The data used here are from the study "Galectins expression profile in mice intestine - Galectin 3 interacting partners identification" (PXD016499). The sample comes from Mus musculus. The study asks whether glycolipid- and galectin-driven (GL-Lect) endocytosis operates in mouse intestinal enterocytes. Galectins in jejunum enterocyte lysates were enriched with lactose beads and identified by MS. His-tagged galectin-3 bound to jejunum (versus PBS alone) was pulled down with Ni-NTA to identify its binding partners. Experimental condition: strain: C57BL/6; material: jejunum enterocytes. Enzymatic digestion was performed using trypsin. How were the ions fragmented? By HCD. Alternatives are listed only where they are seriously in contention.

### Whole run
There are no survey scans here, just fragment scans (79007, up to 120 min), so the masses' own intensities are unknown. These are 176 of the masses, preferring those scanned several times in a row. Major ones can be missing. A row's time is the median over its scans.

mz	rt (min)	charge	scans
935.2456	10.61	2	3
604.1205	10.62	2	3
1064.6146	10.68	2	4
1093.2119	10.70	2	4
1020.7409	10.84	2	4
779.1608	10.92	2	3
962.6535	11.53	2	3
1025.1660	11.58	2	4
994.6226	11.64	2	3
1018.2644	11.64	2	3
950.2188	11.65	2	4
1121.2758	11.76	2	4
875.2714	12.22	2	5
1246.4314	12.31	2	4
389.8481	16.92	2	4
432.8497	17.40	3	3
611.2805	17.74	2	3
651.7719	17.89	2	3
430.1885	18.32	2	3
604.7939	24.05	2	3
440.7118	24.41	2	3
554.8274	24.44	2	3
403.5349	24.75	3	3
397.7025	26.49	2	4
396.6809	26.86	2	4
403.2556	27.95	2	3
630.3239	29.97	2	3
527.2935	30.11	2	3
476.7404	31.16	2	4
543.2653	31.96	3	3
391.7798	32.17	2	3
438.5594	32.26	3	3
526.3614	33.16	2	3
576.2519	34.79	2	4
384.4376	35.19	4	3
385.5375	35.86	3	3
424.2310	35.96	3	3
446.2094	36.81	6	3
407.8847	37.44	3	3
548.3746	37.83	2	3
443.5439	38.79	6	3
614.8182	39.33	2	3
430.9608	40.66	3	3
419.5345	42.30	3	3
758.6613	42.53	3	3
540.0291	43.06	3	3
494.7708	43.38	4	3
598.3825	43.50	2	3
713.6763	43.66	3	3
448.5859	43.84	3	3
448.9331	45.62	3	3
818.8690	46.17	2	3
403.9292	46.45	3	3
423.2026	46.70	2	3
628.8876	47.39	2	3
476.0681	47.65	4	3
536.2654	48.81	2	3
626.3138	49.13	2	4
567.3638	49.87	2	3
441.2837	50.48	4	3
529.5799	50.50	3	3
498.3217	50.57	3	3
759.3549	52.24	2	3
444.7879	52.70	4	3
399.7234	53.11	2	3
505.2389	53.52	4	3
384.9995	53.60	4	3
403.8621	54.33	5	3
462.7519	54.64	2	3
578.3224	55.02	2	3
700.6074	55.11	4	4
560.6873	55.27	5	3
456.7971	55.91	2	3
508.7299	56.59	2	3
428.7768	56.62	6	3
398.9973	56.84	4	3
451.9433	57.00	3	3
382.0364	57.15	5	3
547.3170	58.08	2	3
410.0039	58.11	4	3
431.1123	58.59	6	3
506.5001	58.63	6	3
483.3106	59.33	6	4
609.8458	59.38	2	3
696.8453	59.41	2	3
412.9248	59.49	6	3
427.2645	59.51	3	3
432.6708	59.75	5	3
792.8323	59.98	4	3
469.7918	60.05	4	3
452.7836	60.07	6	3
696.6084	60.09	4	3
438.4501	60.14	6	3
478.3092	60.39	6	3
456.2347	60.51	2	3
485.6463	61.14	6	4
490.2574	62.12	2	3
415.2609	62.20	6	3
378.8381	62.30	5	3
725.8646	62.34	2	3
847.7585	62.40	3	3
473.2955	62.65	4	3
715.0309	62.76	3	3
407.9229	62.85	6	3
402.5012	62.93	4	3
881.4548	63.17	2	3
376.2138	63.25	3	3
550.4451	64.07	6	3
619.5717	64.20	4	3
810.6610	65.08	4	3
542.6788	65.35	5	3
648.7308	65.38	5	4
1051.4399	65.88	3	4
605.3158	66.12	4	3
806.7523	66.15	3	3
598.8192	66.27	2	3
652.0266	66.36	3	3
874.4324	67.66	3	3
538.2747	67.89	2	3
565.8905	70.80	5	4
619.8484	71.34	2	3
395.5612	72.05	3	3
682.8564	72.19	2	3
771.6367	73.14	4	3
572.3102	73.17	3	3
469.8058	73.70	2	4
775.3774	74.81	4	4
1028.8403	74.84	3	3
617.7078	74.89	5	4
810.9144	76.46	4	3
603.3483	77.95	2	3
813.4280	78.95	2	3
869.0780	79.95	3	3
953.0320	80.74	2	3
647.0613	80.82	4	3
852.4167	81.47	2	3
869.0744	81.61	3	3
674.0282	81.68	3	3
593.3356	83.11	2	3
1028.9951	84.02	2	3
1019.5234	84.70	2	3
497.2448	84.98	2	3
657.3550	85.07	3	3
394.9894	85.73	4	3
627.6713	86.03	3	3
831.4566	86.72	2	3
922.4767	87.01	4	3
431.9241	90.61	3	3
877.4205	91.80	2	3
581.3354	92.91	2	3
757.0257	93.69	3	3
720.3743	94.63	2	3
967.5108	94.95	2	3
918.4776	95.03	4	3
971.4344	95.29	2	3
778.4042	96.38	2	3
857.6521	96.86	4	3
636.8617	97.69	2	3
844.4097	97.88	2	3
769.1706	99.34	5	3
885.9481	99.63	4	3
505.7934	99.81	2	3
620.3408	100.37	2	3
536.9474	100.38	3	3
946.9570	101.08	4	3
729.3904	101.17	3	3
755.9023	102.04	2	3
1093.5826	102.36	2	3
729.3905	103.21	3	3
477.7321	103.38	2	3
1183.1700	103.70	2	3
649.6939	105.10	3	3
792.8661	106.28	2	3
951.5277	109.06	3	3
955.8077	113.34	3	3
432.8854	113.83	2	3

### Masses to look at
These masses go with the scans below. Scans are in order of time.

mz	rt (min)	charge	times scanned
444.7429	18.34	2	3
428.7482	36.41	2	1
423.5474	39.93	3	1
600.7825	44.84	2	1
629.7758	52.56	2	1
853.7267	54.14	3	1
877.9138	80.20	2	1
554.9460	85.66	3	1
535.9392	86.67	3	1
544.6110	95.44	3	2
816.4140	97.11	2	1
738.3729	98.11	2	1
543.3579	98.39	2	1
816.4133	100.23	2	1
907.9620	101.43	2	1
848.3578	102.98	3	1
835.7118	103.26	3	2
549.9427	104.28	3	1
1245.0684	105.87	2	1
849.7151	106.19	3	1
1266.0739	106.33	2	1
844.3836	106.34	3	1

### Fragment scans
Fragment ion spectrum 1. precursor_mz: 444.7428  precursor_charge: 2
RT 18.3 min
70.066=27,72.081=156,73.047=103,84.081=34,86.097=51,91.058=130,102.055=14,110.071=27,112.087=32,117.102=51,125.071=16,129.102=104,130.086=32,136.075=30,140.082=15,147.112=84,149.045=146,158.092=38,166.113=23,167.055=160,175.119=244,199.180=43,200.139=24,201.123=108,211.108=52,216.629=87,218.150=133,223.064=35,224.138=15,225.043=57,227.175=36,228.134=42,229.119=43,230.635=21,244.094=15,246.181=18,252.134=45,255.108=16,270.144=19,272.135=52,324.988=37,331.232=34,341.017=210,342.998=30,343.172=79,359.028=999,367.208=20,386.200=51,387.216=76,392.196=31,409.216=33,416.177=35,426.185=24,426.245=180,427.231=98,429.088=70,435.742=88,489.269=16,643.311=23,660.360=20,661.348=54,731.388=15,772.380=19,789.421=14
Identified fragments:
72.08 imm V
84.08 imm K-NH3
102.06 imm E
129.10 y1-H2O
130.09 y1-NH3
147.11 y1
200.14 a2
211.11 b2-NH3
228.13 b2
246.18 y2
386.20 y7-H2O^2
435.74 precursor-H2O^2
489.27 y4
643.31 b6
661.35 y6
772.38 y7-NH3
789.42 y7
Call: VQTANEVK
Est. probability: 70%
Runners-up: other 30%

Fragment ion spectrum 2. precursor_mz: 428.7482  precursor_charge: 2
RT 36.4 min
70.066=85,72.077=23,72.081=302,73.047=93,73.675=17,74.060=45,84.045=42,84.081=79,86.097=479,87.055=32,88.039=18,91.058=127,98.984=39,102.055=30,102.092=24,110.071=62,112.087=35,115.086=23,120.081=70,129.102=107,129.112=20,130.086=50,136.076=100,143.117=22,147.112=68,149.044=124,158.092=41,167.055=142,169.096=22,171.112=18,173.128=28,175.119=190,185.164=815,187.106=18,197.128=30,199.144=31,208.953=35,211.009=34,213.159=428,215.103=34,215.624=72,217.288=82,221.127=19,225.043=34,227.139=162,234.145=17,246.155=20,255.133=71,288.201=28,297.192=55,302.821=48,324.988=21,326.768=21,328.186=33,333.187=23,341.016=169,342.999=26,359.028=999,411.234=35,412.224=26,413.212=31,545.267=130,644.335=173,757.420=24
Identified fragments:
70.07 imm P
72.08 imm V
86.10 imm L/I
88.04 imm D
112.09 imm R-NH3
129.11 imm R
158.09 y1-NH3
175.12 y1
185.16 a2
187.11 internal-VD-CO
213.16 b2
215.10 internal-VD
215.62 y4^2
246.16 y2
328.19 internal-LVD
333.19 y3
413.21 y4-NH3
545.27 y5
644.34 y6
757.42 y7
Call: VLVDPSAR
Est. probability: 99%

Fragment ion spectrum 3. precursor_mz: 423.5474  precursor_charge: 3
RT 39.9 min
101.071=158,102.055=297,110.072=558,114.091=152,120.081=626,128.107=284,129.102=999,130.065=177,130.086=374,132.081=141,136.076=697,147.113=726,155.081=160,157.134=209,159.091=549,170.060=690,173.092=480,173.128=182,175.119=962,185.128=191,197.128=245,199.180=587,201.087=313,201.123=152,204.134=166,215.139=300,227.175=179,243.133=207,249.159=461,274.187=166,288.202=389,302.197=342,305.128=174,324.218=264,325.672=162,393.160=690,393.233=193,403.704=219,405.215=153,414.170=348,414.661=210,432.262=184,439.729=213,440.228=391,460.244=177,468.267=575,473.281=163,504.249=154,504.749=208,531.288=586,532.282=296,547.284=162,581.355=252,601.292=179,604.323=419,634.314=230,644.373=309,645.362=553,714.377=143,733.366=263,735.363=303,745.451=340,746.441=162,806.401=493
Identified fragments:
102.06 imm E
136.08 imm Y
159.09 imm W
175.12 y1
403.70 y7^2
460.24 y8^2
547.28 y4
634.31 y5
735.36 y6
806.40 y7
Call: WYLATSDKER
Est. probability: 99%

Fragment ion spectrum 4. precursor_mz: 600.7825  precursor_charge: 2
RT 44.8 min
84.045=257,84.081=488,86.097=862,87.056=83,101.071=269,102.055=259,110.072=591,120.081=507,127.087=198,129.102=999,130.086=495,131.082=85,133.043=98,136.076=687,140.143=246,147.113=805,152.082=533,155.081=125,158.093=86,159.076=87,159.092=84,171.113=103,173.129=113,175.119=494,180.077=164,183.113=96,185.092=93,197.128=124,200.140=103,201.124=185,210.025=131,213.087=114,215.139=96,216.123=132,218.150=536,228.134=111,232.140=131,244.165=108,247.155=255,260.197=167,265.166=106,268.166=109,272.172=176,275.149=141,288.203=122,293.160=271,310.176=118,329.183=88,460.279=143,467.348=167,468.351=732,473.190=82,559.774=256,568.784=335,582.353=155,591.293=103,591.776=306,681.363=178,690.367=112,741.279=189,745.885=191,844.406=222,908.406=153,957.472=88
Identified fragments:
84.05 imm E-H2O
84.08 imm K-NH3
86.10 imm L/I
102.06 imm E
110.07 imm H
129.10 y1-H2O
130.09 y1-NH3
147.11 y1
152.08 a1
180.08 b1
200.14 y2-H2O
201.12 y2-NH3
218.15 y2
265.17 a2
275.15 b2-H2O
293.16 b2
329.18 y3-H2O
460.28 y4
568.78 precursor-CH4SO^2
591.78 precursor-H2O^2
741.28 b6
844.41 y8-CH4SO
908.41 y8
Call: [Acetyl]-HLDM[Oxidation]ADLEAK
Est. probability: 90%

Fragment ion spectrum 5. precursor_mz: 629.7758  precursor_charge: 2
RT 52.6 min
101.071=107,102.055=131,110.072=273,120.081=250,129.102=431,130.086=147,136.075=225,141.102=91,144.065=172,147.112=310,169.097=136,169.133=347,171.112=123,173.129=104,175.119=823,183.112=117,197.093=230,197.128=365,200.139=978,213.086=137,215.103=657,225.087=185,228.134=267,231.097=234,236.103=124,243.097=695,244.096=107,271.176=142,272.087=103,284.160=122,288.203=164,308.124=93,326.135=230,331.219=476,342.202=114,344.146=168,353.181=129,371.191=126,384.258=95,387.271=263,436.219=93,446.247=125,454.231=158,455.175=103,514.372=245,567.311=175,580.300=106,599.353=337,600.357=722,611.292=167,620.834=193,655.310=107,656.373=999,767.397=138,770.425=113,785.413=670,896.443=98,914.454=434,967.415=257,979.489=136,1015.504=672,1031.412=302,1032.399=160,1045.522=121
Identified fragments:
102.06 imm E
120.08 imm F
129.10 y1-H2O
130.09 y1-NH3
147.11 y1
200.14 a2
228.13 b2
655.31 y5
967.42 y8-CH4SO
1031.41 y8
Call: NISC[Carbamidomethyl]EVDM[Oxidation]FK
Est. probability: 90%

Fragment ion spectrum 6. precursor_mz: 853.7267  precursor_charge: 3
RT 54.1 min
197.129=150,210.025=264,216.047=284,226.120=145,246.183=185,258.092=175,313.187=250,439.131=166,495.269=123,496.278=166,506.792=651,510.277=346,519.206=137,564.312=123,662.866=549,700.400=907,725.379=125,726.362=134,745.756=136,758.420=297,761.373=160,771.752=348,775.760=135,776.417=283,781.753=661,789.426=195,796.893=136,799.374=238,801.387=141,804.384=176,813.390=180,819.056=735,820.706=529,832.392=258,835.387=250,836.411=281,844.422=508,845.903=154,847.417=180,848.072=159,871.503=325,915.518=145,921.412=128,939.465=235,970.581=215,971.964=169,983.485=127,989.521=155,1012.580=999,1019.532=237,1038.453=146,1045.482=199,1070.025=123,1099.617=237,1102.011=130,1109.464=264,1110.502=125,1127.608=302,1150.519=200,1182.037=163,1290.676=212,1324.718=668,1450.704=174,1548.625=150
Identified fragments:
197.13 b2
246.18 y2
313.19 internal-PSK
439.13 internal-C[Carbamidomethyl]YD
506.79 y9^2
519.21 internal-PC[Carbamidomethyl]NF
564.31 y10^2
700.40 y6
761.37 y13^2
796.89 y14^2
820.71 y21^3
832.39 precursor-CH4SO^3
847.42 y15^2
915.52 y8
1012.58 y9
1038.45 b9
1045.48 b10-CH4SO
1102.01 y19^2
1109.46 b10
1127.61 y10
1182.04 y20^2
1290.68 y11
1450.70 y12
Call: VPC[Carbamidomethyl]NFTM[Oxidation]TAAC[Carbamidomethyl]YDPSKPQTQVK
Est. probability: 99%

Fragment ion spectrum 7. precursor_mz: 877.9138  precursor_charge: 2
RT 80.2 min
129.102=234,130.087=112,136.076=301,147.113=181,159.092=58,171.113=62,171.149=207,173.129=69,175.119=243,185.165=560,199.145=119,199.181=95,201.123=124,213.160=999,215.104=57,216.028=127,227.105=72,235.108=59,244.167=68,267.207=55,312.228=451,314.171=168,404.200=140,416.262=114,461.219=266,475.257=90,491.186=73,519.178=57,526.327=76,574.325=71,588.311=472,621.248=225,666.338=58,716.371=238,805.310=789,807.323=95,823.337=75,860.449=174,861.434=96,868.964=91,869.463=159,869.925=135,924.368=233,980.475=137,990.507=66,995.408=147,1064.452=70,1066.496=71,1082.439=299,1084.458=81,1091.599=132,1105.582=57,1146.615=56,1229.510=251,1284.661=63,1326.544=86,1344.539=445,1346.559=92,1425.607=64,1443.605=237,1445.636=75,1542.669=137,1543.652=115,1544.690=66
Identified fragments:
129.10 y1-H2O
130.09 y1-NH3
147.11 y1
159.09 imm W
171.15 internal-VV-CO
185.17 a2
199.15 internal-VV
213.16 b2
215.10 internal-VD
235.11 internal-FS
312.23 b3
314.17 internal-VVD
404.20 y3
461.22 y4
526.33 b5
621.25 y5
924.37 y7
995.41 y8
1082.44 y9
1229.51 y10
1344.54 y11
1425.61 y12-H2O
1443.61 y12
1542.67 y13
Call: LVVVDFSATW[Oxidation]C[Carbamidomethyl]GPC[Carbamidomethyl]K
Est. probability: 70%
Runners-up: other 30%

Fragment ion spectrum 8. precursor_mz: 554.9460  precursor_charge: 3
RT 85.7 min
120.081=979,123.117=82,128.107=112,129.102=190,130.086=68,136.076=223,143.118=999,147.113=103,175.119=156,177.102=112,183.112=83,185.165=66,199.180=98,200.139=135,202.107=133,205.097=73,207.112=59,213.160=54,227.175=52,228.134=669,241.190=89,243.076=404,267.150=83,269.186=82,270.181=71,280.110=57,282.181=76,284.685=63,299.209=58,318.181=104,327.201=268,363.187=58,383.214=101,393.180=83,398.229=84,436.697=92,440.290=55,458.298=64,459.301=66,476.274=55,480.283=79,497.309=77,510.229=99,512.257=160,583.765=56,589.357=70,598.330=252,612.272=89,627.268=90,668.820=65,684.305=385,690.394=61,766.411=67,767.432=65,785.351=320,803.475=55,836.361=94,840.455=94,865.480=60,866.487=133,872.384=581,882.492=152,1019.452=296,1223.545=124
Identified fragments:
120.08 imm F
143.12 a1
175.12 y1
177.10 internal-GF-CO
185.17 internal-VL-CO
200.14 a2
205.10 internal-GF
213.16 internal-VL
228.13 b2
270.18 internal-GVL
299.21 a3
318.18 internal-LGF
327.20 b3
383.21 y3
393.18 y7^2
436.70 y8^2
440.29 b4
497.31 b5
510.23 y9^2
512.26 y4
583.77 y10^2
612.27 y11^2
668.82 y12^2
684.31 y6
785.35 y7
872.38 y8
1019.45 y9
1223.55 y11
Call: [Carbamidomethyl]-LGVLGFFSTGDEHAR
Est. probability: 70%
Runners-up: other 30%

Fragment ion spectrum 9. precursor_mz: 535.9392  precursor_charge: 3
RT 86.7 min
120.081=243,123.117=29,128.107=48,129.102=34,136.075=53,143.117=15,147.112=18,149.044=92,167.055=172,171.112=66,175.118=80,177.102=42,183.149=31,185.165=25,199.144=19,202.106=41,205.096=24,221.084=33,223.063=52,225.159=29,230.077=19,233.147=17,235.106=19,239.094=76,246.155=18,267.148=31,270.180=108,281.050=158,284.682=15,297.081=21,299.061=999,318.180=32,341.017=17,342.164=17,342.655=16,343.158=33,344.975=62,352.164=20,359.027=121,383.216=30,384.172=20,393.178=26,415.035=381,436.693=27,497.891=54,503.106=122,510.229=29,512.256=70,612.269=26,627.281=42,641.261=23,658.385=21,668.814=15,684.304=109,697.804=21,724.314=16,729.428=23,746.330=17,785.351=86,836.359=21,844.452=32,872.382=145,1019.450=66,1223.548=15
Identified fragments:
120.08 imm F
143.12 a2
171.11 b2
175.12 y1
246.16 y2
270.18 b3
318.18 internal-LGF
342.66 y6^2
352.16 internal-GFF
383.22 y3
384.17 y7-H2O^2
393.18 y7^2
436.69 y8^2
510.23 y9^2
512.26 y4
612.27 y11^2
627.28 y5
668.81 y12^2
684.30 y6
785.35 y7
872.38 y8
1019.45 y9
1223.55 y11
Call: LGVLGFFSTGDEHAR
Est. probability: 99%

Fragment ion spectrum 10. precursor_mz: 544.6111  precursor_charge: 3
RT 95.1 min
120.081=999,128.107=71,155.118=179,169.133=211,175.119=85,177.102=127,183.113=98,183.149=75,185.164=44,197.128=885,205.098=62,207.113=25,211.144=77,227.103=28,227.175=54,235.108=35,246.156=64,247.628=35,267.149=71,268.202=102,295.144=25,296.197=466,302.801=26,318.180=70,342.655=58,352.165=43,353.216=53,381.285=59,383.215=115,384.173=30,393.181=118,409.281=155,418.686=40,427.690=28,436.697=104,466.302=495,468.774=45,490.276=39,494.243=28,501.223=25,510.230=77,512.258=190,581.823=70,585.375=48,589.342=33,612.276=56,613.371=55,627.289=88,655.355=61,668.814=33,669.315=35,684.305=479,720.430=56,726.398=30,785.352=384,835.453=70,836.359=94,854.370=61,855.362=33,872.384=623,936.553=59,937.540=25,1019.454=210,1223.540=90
Compared with scan 9, the neutral mass is about 26.02 Da heavier. The peaks in common include that scan's y7^2, y8, y8^2, y9, y9^2, y11, y11^2 and y12^2. Shifted by that mass: scan 9's b2 to 197.13, b3 to 296.20.
Identified fragments:
120.08 imm F
169.13 a2
175.12 y1
177.10 internal-GF-CO
197.13 b2
205.10 internal-GF
207.11 internal-FS-CO
235.11 internal-FS
246.16 y2
247.63 y4-H2O^2
267.15 internal-FF-CO
268.20 a3
295.14 internal-FF
296.20 b3
318.18 internal-LGF
342.66 y6^2
352.17 internal-GFF
381.29 a4
383.22 y3
384.17 y7-H2O^2
393.18 y7^2
409.28 b4
427.69 y8-H2O^2
436.70 y8^2
466.30 b5
494.24 y4-H2O
501.22 y9-H2O^2
510.23 y9^2
512.26 y4
585.38 a6
612.28 y11^2
613.37 b6
627.29 y5
668.81 y12^2
669.32 y12^2 iso1
684.31 y6
785.35 y7
854.37 y8-H2O
855.36 y8-NH3
872.38 y8
1019.45 y9
1223.54 y11
Call: [Delta:H(2)C(2)]-LGVLGFFSTGDEHAR
Est. probability: 90%

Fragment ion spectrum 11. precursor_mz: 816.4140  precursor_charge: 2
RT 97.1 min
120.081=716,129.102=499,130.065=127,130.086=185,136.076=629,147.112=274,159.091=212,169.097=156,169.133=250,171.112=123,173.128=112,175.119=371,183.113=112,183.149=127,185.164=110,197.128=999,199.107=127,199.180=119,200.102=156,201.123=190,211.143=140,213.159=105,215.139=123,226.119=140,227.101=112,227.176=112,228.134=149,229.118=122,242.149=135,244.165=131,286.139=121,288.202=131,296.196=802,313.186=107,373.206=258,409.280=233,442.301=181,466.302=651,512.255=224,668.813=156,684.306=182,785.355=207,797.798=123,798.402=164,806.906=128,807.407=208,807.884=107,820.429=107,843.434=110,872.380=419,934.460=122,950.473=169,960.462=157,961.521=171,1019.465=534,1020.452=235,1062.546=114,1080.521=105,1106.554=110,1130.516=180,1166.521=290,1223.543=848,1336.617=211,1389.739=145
Same neutral mass as scan 10, at another charge, but 2 min later. Recurring here: scan 10's b5, y1, y4, y6, y7, y8, y11 and y12^2.
Identified fragments:
120.08 imm F
169.13 a2
171.11 internal-LG
175.12 y1
185.16 internal-VL-CO
197.13 b2
213.16 internal-VL
296.20 b3
409.28 b4
466.30 b5
512.26 y4
668.81 y12^2
684.31 y6
785.36 y7
807.41 precursor-H2O^2
872.38 y8
1166.52 y10
1223.54 y11
1336.62 y12
Call: [Delta:H(2)C(2)]-LGVLGFFSTGDEHAR
Est. probability: 90%

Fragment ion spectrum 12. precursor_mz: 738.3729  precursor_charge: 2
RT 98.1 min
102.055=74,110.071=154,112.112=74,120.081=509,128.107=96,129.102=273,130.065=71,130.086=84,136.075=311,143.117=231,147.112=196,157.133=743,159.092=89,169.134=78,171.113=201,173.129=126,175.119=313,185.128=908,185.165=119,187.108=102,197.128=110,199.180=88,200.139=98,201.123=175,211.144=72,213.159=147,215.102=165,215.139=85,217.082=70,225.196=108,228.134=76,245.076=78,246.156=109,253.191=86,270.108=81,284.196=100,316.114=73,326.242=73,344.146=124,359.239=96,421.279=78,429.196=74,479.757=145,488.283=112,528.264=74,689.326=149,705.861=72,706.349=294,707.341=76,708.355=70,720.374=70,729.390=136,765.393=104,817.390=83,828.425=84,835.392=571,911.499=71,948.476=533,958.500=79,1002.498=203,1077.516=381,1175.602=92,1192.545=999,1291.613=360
Identified fragments:
102.06 imm E
157.13 a2
159.09 imm W
175.12 y1
185.13 b2
185.17 internal-LV-CO
187.11 internal-VD-CO
213.16 internal-LV
215.10 internal-VD
217.08 internal-DE-CO
245.08 internal-DE
246.16 y2
284.20 b3
344.15 internal-VDE
359.24 y3
488.28 y4
528.26 b5
689.33 y5-NH3
706.35 y5
835.39 y6
948.48 y7
1077.52 y8
1192.55 y9
1291.61 y10
Call: ALVDELEW[Dioxidation]EIAR
Est. probability: 90%

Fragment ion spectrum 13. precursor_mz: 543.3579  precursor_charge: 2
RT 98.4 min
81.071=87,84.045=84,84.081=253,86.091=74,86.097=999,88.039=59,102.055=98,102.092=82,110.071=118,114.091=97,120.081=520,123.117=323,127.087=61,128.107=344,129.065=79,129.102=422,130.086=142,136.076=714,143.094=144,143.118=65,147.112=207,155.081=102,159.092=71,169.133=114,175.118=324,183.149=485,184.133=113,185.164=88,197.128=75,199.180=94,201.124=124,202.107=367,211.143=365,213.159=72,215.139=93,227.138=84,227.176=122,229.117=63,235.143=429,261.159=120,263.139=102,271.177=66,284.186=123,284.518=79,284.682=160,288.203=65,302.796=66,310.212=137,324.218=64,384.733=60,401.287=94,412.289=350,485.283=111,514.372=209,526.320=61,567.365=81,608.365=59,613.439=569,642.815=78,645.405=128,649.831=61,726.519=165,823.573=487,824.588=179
Identified fragments:
86.10 imm L/I
136.08 imm Y
175.12 y1
235.14 a2
263.14 b2
271.18 y2-NH3
288.20 y2
310.21 internal-PIV
401.29 y3
412.29 y7^2
514.37 y4
613.44 y5
726.52 y6
823.57 y7
Call: VYPIVLLIR
Est. probability: 99%

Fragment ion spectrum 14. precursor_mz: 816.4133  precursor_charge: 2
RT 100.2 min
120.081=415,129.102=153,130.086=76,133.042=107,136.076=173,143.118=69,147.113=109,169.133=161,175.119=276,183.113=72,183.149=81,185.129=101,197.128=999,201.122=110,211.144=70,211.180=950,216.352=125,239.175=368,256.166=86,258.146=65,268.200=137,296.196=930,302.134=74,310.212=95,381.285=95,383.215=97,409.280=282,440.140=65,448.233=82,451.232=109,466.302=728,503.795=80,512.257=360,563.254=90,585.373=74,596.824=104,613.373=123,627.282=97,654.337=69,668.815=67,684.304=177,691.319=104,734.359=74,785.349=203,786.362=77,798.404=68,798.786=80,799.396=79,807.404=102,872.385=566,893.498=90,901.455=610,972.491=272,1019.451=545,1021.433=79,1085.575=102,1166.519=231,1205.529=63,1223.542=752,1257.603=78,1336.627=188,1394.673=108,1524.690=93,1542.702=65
Same neutral mass as scan 10, in a different charge state, but 5 min later. Shared peaks include scan 10's y4, y5, y6, y7, y8, y9, y11 and y12^2.
Identified fragments:
120.08 imm F
169.13 a2
175.12 y1
197.13 b2
268.20 a3
296.20 b3
381.29 a4
383.22 y3
409.28 b4
466.30 b5
512.26 y4
585.37 a6
613.37 b6
627.28 y5
668.82 y12^2
684.30 y6
785.35 y7
807.40 precursor-H2O^2
872.39 y8
1019.45 y9
1166.52 y10
1205.53 y11-H2O
1223.54 y11
1336.63 y12
Call: [Delta:H(2)C(2)]-LGVLGFFSTGDEHAR
Est. probability: 90%

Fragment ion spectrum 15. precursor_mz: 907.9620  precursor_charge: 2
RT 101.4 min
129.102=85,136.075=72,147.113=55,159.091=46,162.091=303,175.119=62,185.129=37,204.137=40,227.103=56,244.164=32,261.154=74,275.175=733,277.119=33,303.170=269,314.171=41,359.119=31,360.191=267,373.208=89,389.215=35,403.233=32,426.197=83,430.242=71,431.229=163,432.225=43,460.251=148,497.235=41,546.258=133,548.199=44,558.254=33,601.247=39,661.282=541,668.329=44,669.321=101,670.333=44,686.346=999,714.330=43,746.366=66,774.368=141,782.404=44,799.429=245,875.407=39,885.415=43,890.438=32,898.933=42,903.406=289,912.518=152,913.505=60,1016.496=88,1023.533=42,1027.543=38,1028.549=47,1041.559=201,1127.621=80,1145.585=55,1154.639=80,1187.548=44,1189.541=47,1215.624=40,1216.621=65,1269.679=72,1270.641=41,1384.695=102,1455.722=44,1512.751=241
Identified fragments:
129.10 y1-H2O
136.08 imm Y
147.11 y1
227.10 internal-PE
261.15 y2
275.18 a2
303.17 b2
359.12 internal-GADD
360.19 b3
389.22 y3
403.23 a4
426.20 internal-PEAQ
431.23 b4
460.25 y4
546.26 b5
661.28 b6
668.33 y6-H2O
669.32 y6-NH3
686.35 y6
774.37 b7
782.40 y7-NH3
799.43 y7
903.41 b8
912.52 y8
1016.50 b9
1041.56 y9
1154.64 y10
1269.68 y11
1384.70 y12
1455.72 y13
1512.75 y14
Call: [Delta:H(2)C(2)]-IYGADDIELLPEAQNK
Est. probability: 90%

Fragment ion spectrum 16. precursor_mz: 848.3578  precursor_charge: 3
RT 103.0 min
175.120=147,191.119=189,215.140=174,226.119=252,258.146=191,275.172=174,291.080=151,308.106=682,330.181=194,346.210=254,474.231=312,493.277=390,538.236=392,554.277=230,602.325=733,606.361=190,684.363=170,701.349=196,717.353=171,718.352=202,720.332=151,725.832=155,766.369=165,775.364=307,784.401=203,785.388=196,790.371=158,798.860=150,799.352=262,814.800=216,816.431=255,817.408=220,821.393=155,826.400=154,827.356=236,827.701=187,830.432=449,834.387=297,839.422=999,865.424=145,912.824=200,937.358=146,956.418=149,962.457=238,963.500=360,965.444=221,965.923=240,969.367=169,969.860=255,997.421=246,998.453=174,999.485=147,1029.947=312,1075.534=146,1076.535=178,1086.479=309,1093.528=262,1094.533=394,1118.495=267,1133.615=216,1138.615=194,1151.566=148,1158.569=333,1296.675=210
Identified fragments:
258.15 y2-NH3
275.17 y2
308.11 b2
346.21 y3
493.28 y4
606.36 y5
963.50 y8
997.42 y18^2
1118.50 y20^2
1133.62 y10
Call: FC[Carbamidomethyl]LEGM[Oxidation]EESGSEGLDELIFAQK with a calcium ion in place of two protons (+37.947 Da); the site is not settled
Est. probability: 40%
Runners-up: other 60%

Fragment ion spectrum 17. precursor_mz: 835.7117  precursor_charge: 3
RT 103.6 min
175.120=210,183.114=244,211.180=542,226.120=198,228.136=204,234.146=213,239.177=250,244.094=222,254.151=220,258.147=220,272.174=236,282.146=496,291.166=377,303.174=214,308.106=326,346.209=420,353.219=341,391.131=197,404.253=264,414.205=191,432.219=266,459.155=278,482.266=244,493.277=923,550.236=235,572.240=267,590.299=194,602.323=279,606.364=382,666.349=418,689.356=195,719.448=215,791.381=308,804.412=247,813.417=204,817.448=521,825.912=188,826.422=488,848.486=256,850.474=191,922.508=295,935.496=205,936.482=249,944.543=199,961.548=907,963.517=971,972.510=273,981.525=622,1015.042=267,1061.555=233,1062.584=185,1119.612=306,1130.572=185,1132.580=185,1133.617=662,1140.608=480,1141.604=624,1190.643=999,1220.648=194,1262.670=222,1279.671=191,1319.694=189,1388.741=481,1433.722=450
Identified fragments:
258.15 y2-NH3
308.11 b2
346.21 y3
482.27 y8^2
493.28 y4
550.24 b4
606.36 y5
666.35 y12-H2O^2
719.45 y6
848.49 y7
963.52 y8
1133.62 y10
1262.67 y11
Call: FC[Carbamidomethyl]LEGM[Oxidation]EESGSEGLDELIFAQK
Est. probability: 90%

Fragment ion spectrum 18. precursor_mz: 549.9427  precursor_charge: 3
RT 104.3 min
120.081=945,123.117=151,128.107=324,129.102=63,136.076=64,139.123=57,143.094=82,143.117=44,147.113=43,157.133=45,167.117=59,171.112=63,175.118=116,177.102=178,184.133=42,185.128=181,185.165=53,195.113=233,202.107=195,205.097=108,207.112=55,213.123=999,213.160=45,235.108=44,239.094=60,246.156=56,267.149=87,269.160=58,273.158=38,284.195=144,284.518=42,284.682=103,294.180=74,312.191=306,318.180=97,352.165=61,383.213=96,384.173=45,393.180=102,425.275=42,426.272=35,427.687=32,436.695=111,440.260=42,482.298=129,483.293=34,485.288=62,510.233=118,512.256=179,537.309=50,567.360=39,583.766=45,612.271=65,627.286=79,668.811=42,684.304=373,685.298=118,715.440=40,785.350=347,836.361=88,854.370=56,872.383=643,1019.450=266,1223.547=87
Against scan 9, the neutral mass is about 42.01 Da heavier. Recurring here: that scan's y7^2, y8, y8^2, y9, y9^2, y11, y11^2 and y12^2. Moved by the same mass: scan 9's b2 to 213.12, b3 to 312.19.
Identified fragments:
120.08 imm F
128.11 a1
143.12 internal-LG-CO
171.11 internal-LG
175.12 y1
177.10 internal-GF-CO
185.13 a2
185.17 internal-VL-CO
195.11 b2-H2O
205.10 internal-GF
207.11 internal-FS-CO
213.12 b2
213.16 internal-VL
235.11 internal-FS
246.16 y2
284.20 a3
294.18 b3-H2O
312.19 b3
318.18 internal-LGF
352.17 internal-GFF
383.21 y3
384.17 y7-H2O^2
393.18 y7^2
425.28 b4
427.69 y8-H2O^2
436.70 y8^2
482.30 b5
510.23 y9^2
512.26 y4
583.77 y10^2
612.27 y11^2
627.29 y5
668.81 y12^2
684.30 y6
785.35 y7
854.37 y8-H2O
872.38 y8
1019.45 y9
1223.55 y11
Call: [Acetyl]-LGVLGFFSTGDEHAR
Est. probability: 85%
Runners-up: other 15%

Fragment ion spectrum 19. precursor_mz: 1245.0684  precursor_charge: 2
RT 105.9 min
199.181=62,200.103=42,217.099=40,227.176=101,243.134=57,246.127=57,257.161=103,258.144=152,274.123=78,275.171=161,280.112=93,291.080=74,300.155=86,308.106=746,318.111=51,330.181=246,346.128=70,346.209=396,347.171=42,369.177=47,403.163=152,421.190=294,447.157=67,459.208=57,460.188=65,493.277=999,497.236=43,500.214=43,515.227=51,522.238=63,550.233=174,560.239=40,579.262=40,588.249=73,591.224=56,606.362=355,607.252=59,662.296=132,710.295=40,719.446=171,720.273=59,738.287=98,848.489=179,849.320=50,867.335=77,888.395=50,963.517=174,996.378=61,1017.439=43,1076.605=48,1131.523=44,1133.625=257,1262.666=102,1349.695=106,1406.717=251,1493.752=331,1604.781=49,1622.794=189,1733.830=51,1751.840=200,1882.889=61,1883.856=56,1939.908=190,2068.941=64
Against scan 17, the neutral mass is about 15.99 Da lighter. Recurring here: scan 17's y3, y4, y5, y6, y7, y8, y10 and y11.
Identified fragments:
199.18 internal-LI-CO
200.10 internal-AQ
227.18 internal-LI
243.13 internal-LE
246.13 internal-C[Carbamidomethyl]L-CO
257.16 y2-H2O
258.14 y2-NH3
274.12 internal-C[Carbamidomethyl]L
275.17 y2
280.11 a2
300.16 internal-LEG
308.11 b2
318.11 internal-EGM
346.21 y3
347.17 internal-FAQ
403.16 internal-C[Carbamidomethyl]LE
421.19 b3
447.16 internal-EGME
460.19 internal-C[Carbamidomethyl]LEG
493.28 y4
522.24 a4
550.23 b4
579.26 a5
606.36 y5
607.25 b5
719.45 y6
848.49 y7
849.32 b7-H2O
867.34 b7
963.52 y8
996.38 b8
1076.61 y9
1133.63 y10
1262.67 y11
1349.70 y12
1406.72 y13
1493.75 y14
1604.78 y15-H2O
1622.79 y15
1733.83 y16-H2O
1751.84 y16
1882.89 y17
1939.91 y18
2068.94 y19
Call: FC[Carbamidomethyl]LEGMEESGSEGLDELIFAQK
Est. probability: 99%

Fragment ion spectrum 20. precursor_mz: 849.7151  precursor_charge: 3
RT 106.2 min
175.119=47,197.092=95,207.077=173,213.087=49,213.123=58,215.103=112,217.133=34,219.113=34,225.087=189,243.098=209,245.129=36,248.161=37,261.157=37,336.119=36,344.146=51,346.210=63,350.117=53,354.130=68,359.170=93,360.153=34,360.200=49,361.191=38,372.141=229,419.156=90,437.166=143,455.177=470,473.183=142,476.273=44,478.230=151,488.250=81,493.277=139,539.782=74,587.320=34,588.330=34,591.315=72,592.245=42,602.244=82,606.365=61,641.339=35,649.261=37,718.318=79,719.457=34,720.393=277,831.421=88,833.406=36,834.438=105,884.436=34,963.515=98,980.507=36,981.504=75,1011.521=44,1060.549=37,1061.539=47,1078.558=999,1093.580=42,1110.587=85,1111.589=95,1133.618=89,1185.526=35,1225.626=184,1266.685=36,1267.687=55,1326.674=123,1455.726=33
Identified fragments:
346.21 y3
350.12 b2
493.28 y4
592.25 b4
606.37 y5
649.26 b5
719.46 y6
963.52 y8
1133.62 y10
Call: [Acetyl]-FC[Carbamidomethyl]LEGM[Oxidation]EESGSEGLDELIFAQK
Est. probability: 40%
Runners-up: other 60%

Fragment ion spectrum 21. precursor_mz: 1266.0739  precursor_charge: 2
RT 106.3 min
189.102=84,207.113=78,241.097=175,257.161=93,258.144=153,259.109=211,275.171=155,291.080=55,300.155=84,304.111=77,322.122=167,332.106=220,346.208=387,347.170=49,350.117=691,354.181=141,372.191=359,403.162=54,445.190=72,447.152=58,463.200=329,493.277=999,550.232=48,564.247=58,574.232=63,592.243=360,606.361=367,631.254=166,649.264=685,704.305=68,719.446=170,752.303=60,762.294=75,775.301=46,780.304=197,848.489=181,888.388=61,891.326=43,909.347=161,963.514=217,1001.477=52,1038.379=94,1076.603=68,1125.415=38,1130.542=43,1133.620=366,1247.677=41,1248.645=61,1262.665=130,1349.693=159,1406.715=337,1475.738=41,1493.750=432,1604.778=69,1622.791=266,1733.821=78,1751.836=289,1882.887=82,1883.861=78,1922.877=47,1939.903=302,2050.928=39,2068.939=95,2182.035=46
Compared with scan 19, this peptide measures about 42.01 Da heavier. Recurring here: scan 19's y12, y13, y14, y15, y16, y17, y18 and y19. Moved by the same mass: scan 19's b2 to 350.12, b3 to 463.20, b4 to 592.24, b5 to 649.26, b7 to 909.35.
Identified fragments:
257.16 y2-H2O
258.14 y2-NH3
275.17 y2
300.16 internal-LEG
322.12 a2
332.11 b2-H2O
346.21 y3
347.17 internal-FAQ
350.12 b2
403.16 internal-C[Carbamidomethyl]LE
445.19 b3-H2O
447.15 internal-EGME
463.20 b3
493.28 y4
564.25 a4
574.23 b4-H2O
592.24 b4
606.36 y5
631.25 b5-H2O
649.26 b5
719.45 y6
762.29 b6-H2O
780.30 b6
848.49 y7
909.35 b7
963.51 y8
1076.60 y9
1125.42 b9
1133.62 y10
1262.67 y11
1349.69 y12
1406.72 y13
1475.74 y14-H2O
1493.75 y14
1604.78 y15-H2O
1622.79 y15
1733.82 y16-H2O
1751.84 y16
1882.89 y17
1922.88 y18-NH3
1939.90 y18
2050.93 y19-H2O
2068.94 y19
2182.04 y20
Call: [Acetyl]-FC[Carbamidomethyl]LEGMEESGSEGLDELIFAQK
Est. probability: 85%
Runners-up: other 15%

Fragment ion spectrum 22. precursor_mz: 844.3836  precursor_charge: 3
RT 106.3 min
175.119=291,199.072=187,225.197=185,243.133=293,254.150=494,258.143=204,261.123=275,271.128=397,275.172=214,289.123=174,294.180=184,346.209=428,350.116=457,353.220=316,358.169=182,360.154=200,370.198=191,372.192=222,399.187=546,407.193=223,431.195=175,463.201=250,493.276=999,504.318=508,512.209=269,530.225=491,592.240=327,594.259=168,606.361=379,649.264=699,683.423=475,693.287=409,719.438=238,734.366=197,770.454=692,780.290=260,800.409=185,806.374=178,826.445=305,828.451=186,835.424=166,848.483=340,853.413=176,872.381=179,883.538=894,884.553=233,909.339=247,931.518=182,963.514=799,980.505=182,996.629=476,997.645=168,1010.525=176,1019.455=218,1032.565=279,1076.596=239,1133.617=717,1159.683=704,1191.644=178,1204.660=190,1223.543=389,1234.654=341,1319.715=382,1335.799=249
The same neutral mass as scan 21, at another charge and at about the same time. The peaks in common include that scan's y3, y4, y5, y6, y7, y8, y9 and y10.
Identified fragments:
258.14 y2-NH3
275.17 y2
346.21 y3
350.12 b2
431.20 internal-LEGM
463.20 b3
493.28 y4
592.24 b4
606.36 y5
649.26 b5
719.44 y6
848.48 y7
909.34 b7
963.51 y8
1076.60 y9
1133.62 y10
Call: [Acetyl]-FC[Carbamidomethyl]LEGMEESGSEGLDELIFAQK
Est. probability: 90%

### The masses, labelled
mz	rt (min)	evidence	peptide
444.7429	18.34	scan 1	VQTANEVK (uncertain)
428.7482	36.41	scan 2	VLVDPSAR
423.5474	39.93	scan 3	WYLATSDKER
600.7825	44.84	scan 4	[Acetyl]-HLDM[Oxidation]ADLEAK
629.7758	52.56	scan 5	NISC[Carbamidomethyl]EVDM[Oxidation]FK
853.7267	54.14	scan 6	VPC[Carbamidomethyl]NFTM[Oxidation]TAAC[Carbamidomethyl]YDPSKPQTQVK
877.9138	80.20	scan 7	LVVVDFSATW[Oxidation]C[Carbamidomethyl]GPC[Carbamidomethyl]K (uncertain)
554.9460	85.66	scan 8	[Carbamidomethyl]-LGVLGFFSTGDEHAR (uncertain)
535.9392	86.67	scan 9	LGVLGFFSTGDEHAR
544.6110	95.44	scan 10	[Delta:H(2)C(2)]-LGVLGFFSTGDEHAR
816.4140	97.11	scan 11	[Delta:H(2)C(2)]-LGVLGFFSTGDEHAR
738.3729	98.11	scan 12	ALVDELEW[Dioxidation]EIAR
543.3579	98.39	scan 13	VYPIVLLIR
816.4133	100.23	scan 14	[Delta:H(2)C(2)]-LGVLGFFSTGDEHAR
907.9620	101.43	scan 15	[Delta:H(2)C(2)]-IYGADDIELLPEAQNK
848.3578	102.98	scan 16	FC[Carbamidomethyl]LEGM[Oxidation]EESGSEGLDELIFAQK + a calcium ion in place of two protons (+37.947 Da) (site open) (only a guess)
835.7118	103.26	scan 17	FC[Carbamidomethyl]LEGM[Oxidation]EESGSEGLDELIFAQK
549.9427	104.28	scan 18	[Acetyl]-LGVLGFFSTGDEHAR
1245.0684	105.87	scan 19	FC[Carbamidomethyl]LEGMEESGSEGLDELIFAQK
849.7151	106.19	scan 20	[Acetyl]-FC[Carbamidomethyl]LEGM[Oxidation]EESGSEGLDELIFAQK (only a guess)
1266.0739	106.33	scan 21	[Acetyl]-FC[Carbamidomethyl]LEGMEESGSEGLDELIFAQK
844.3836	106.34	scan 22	[Acetyl]-FC[Carbamidomethyl]LEGMEESGSEGLDELIFAQK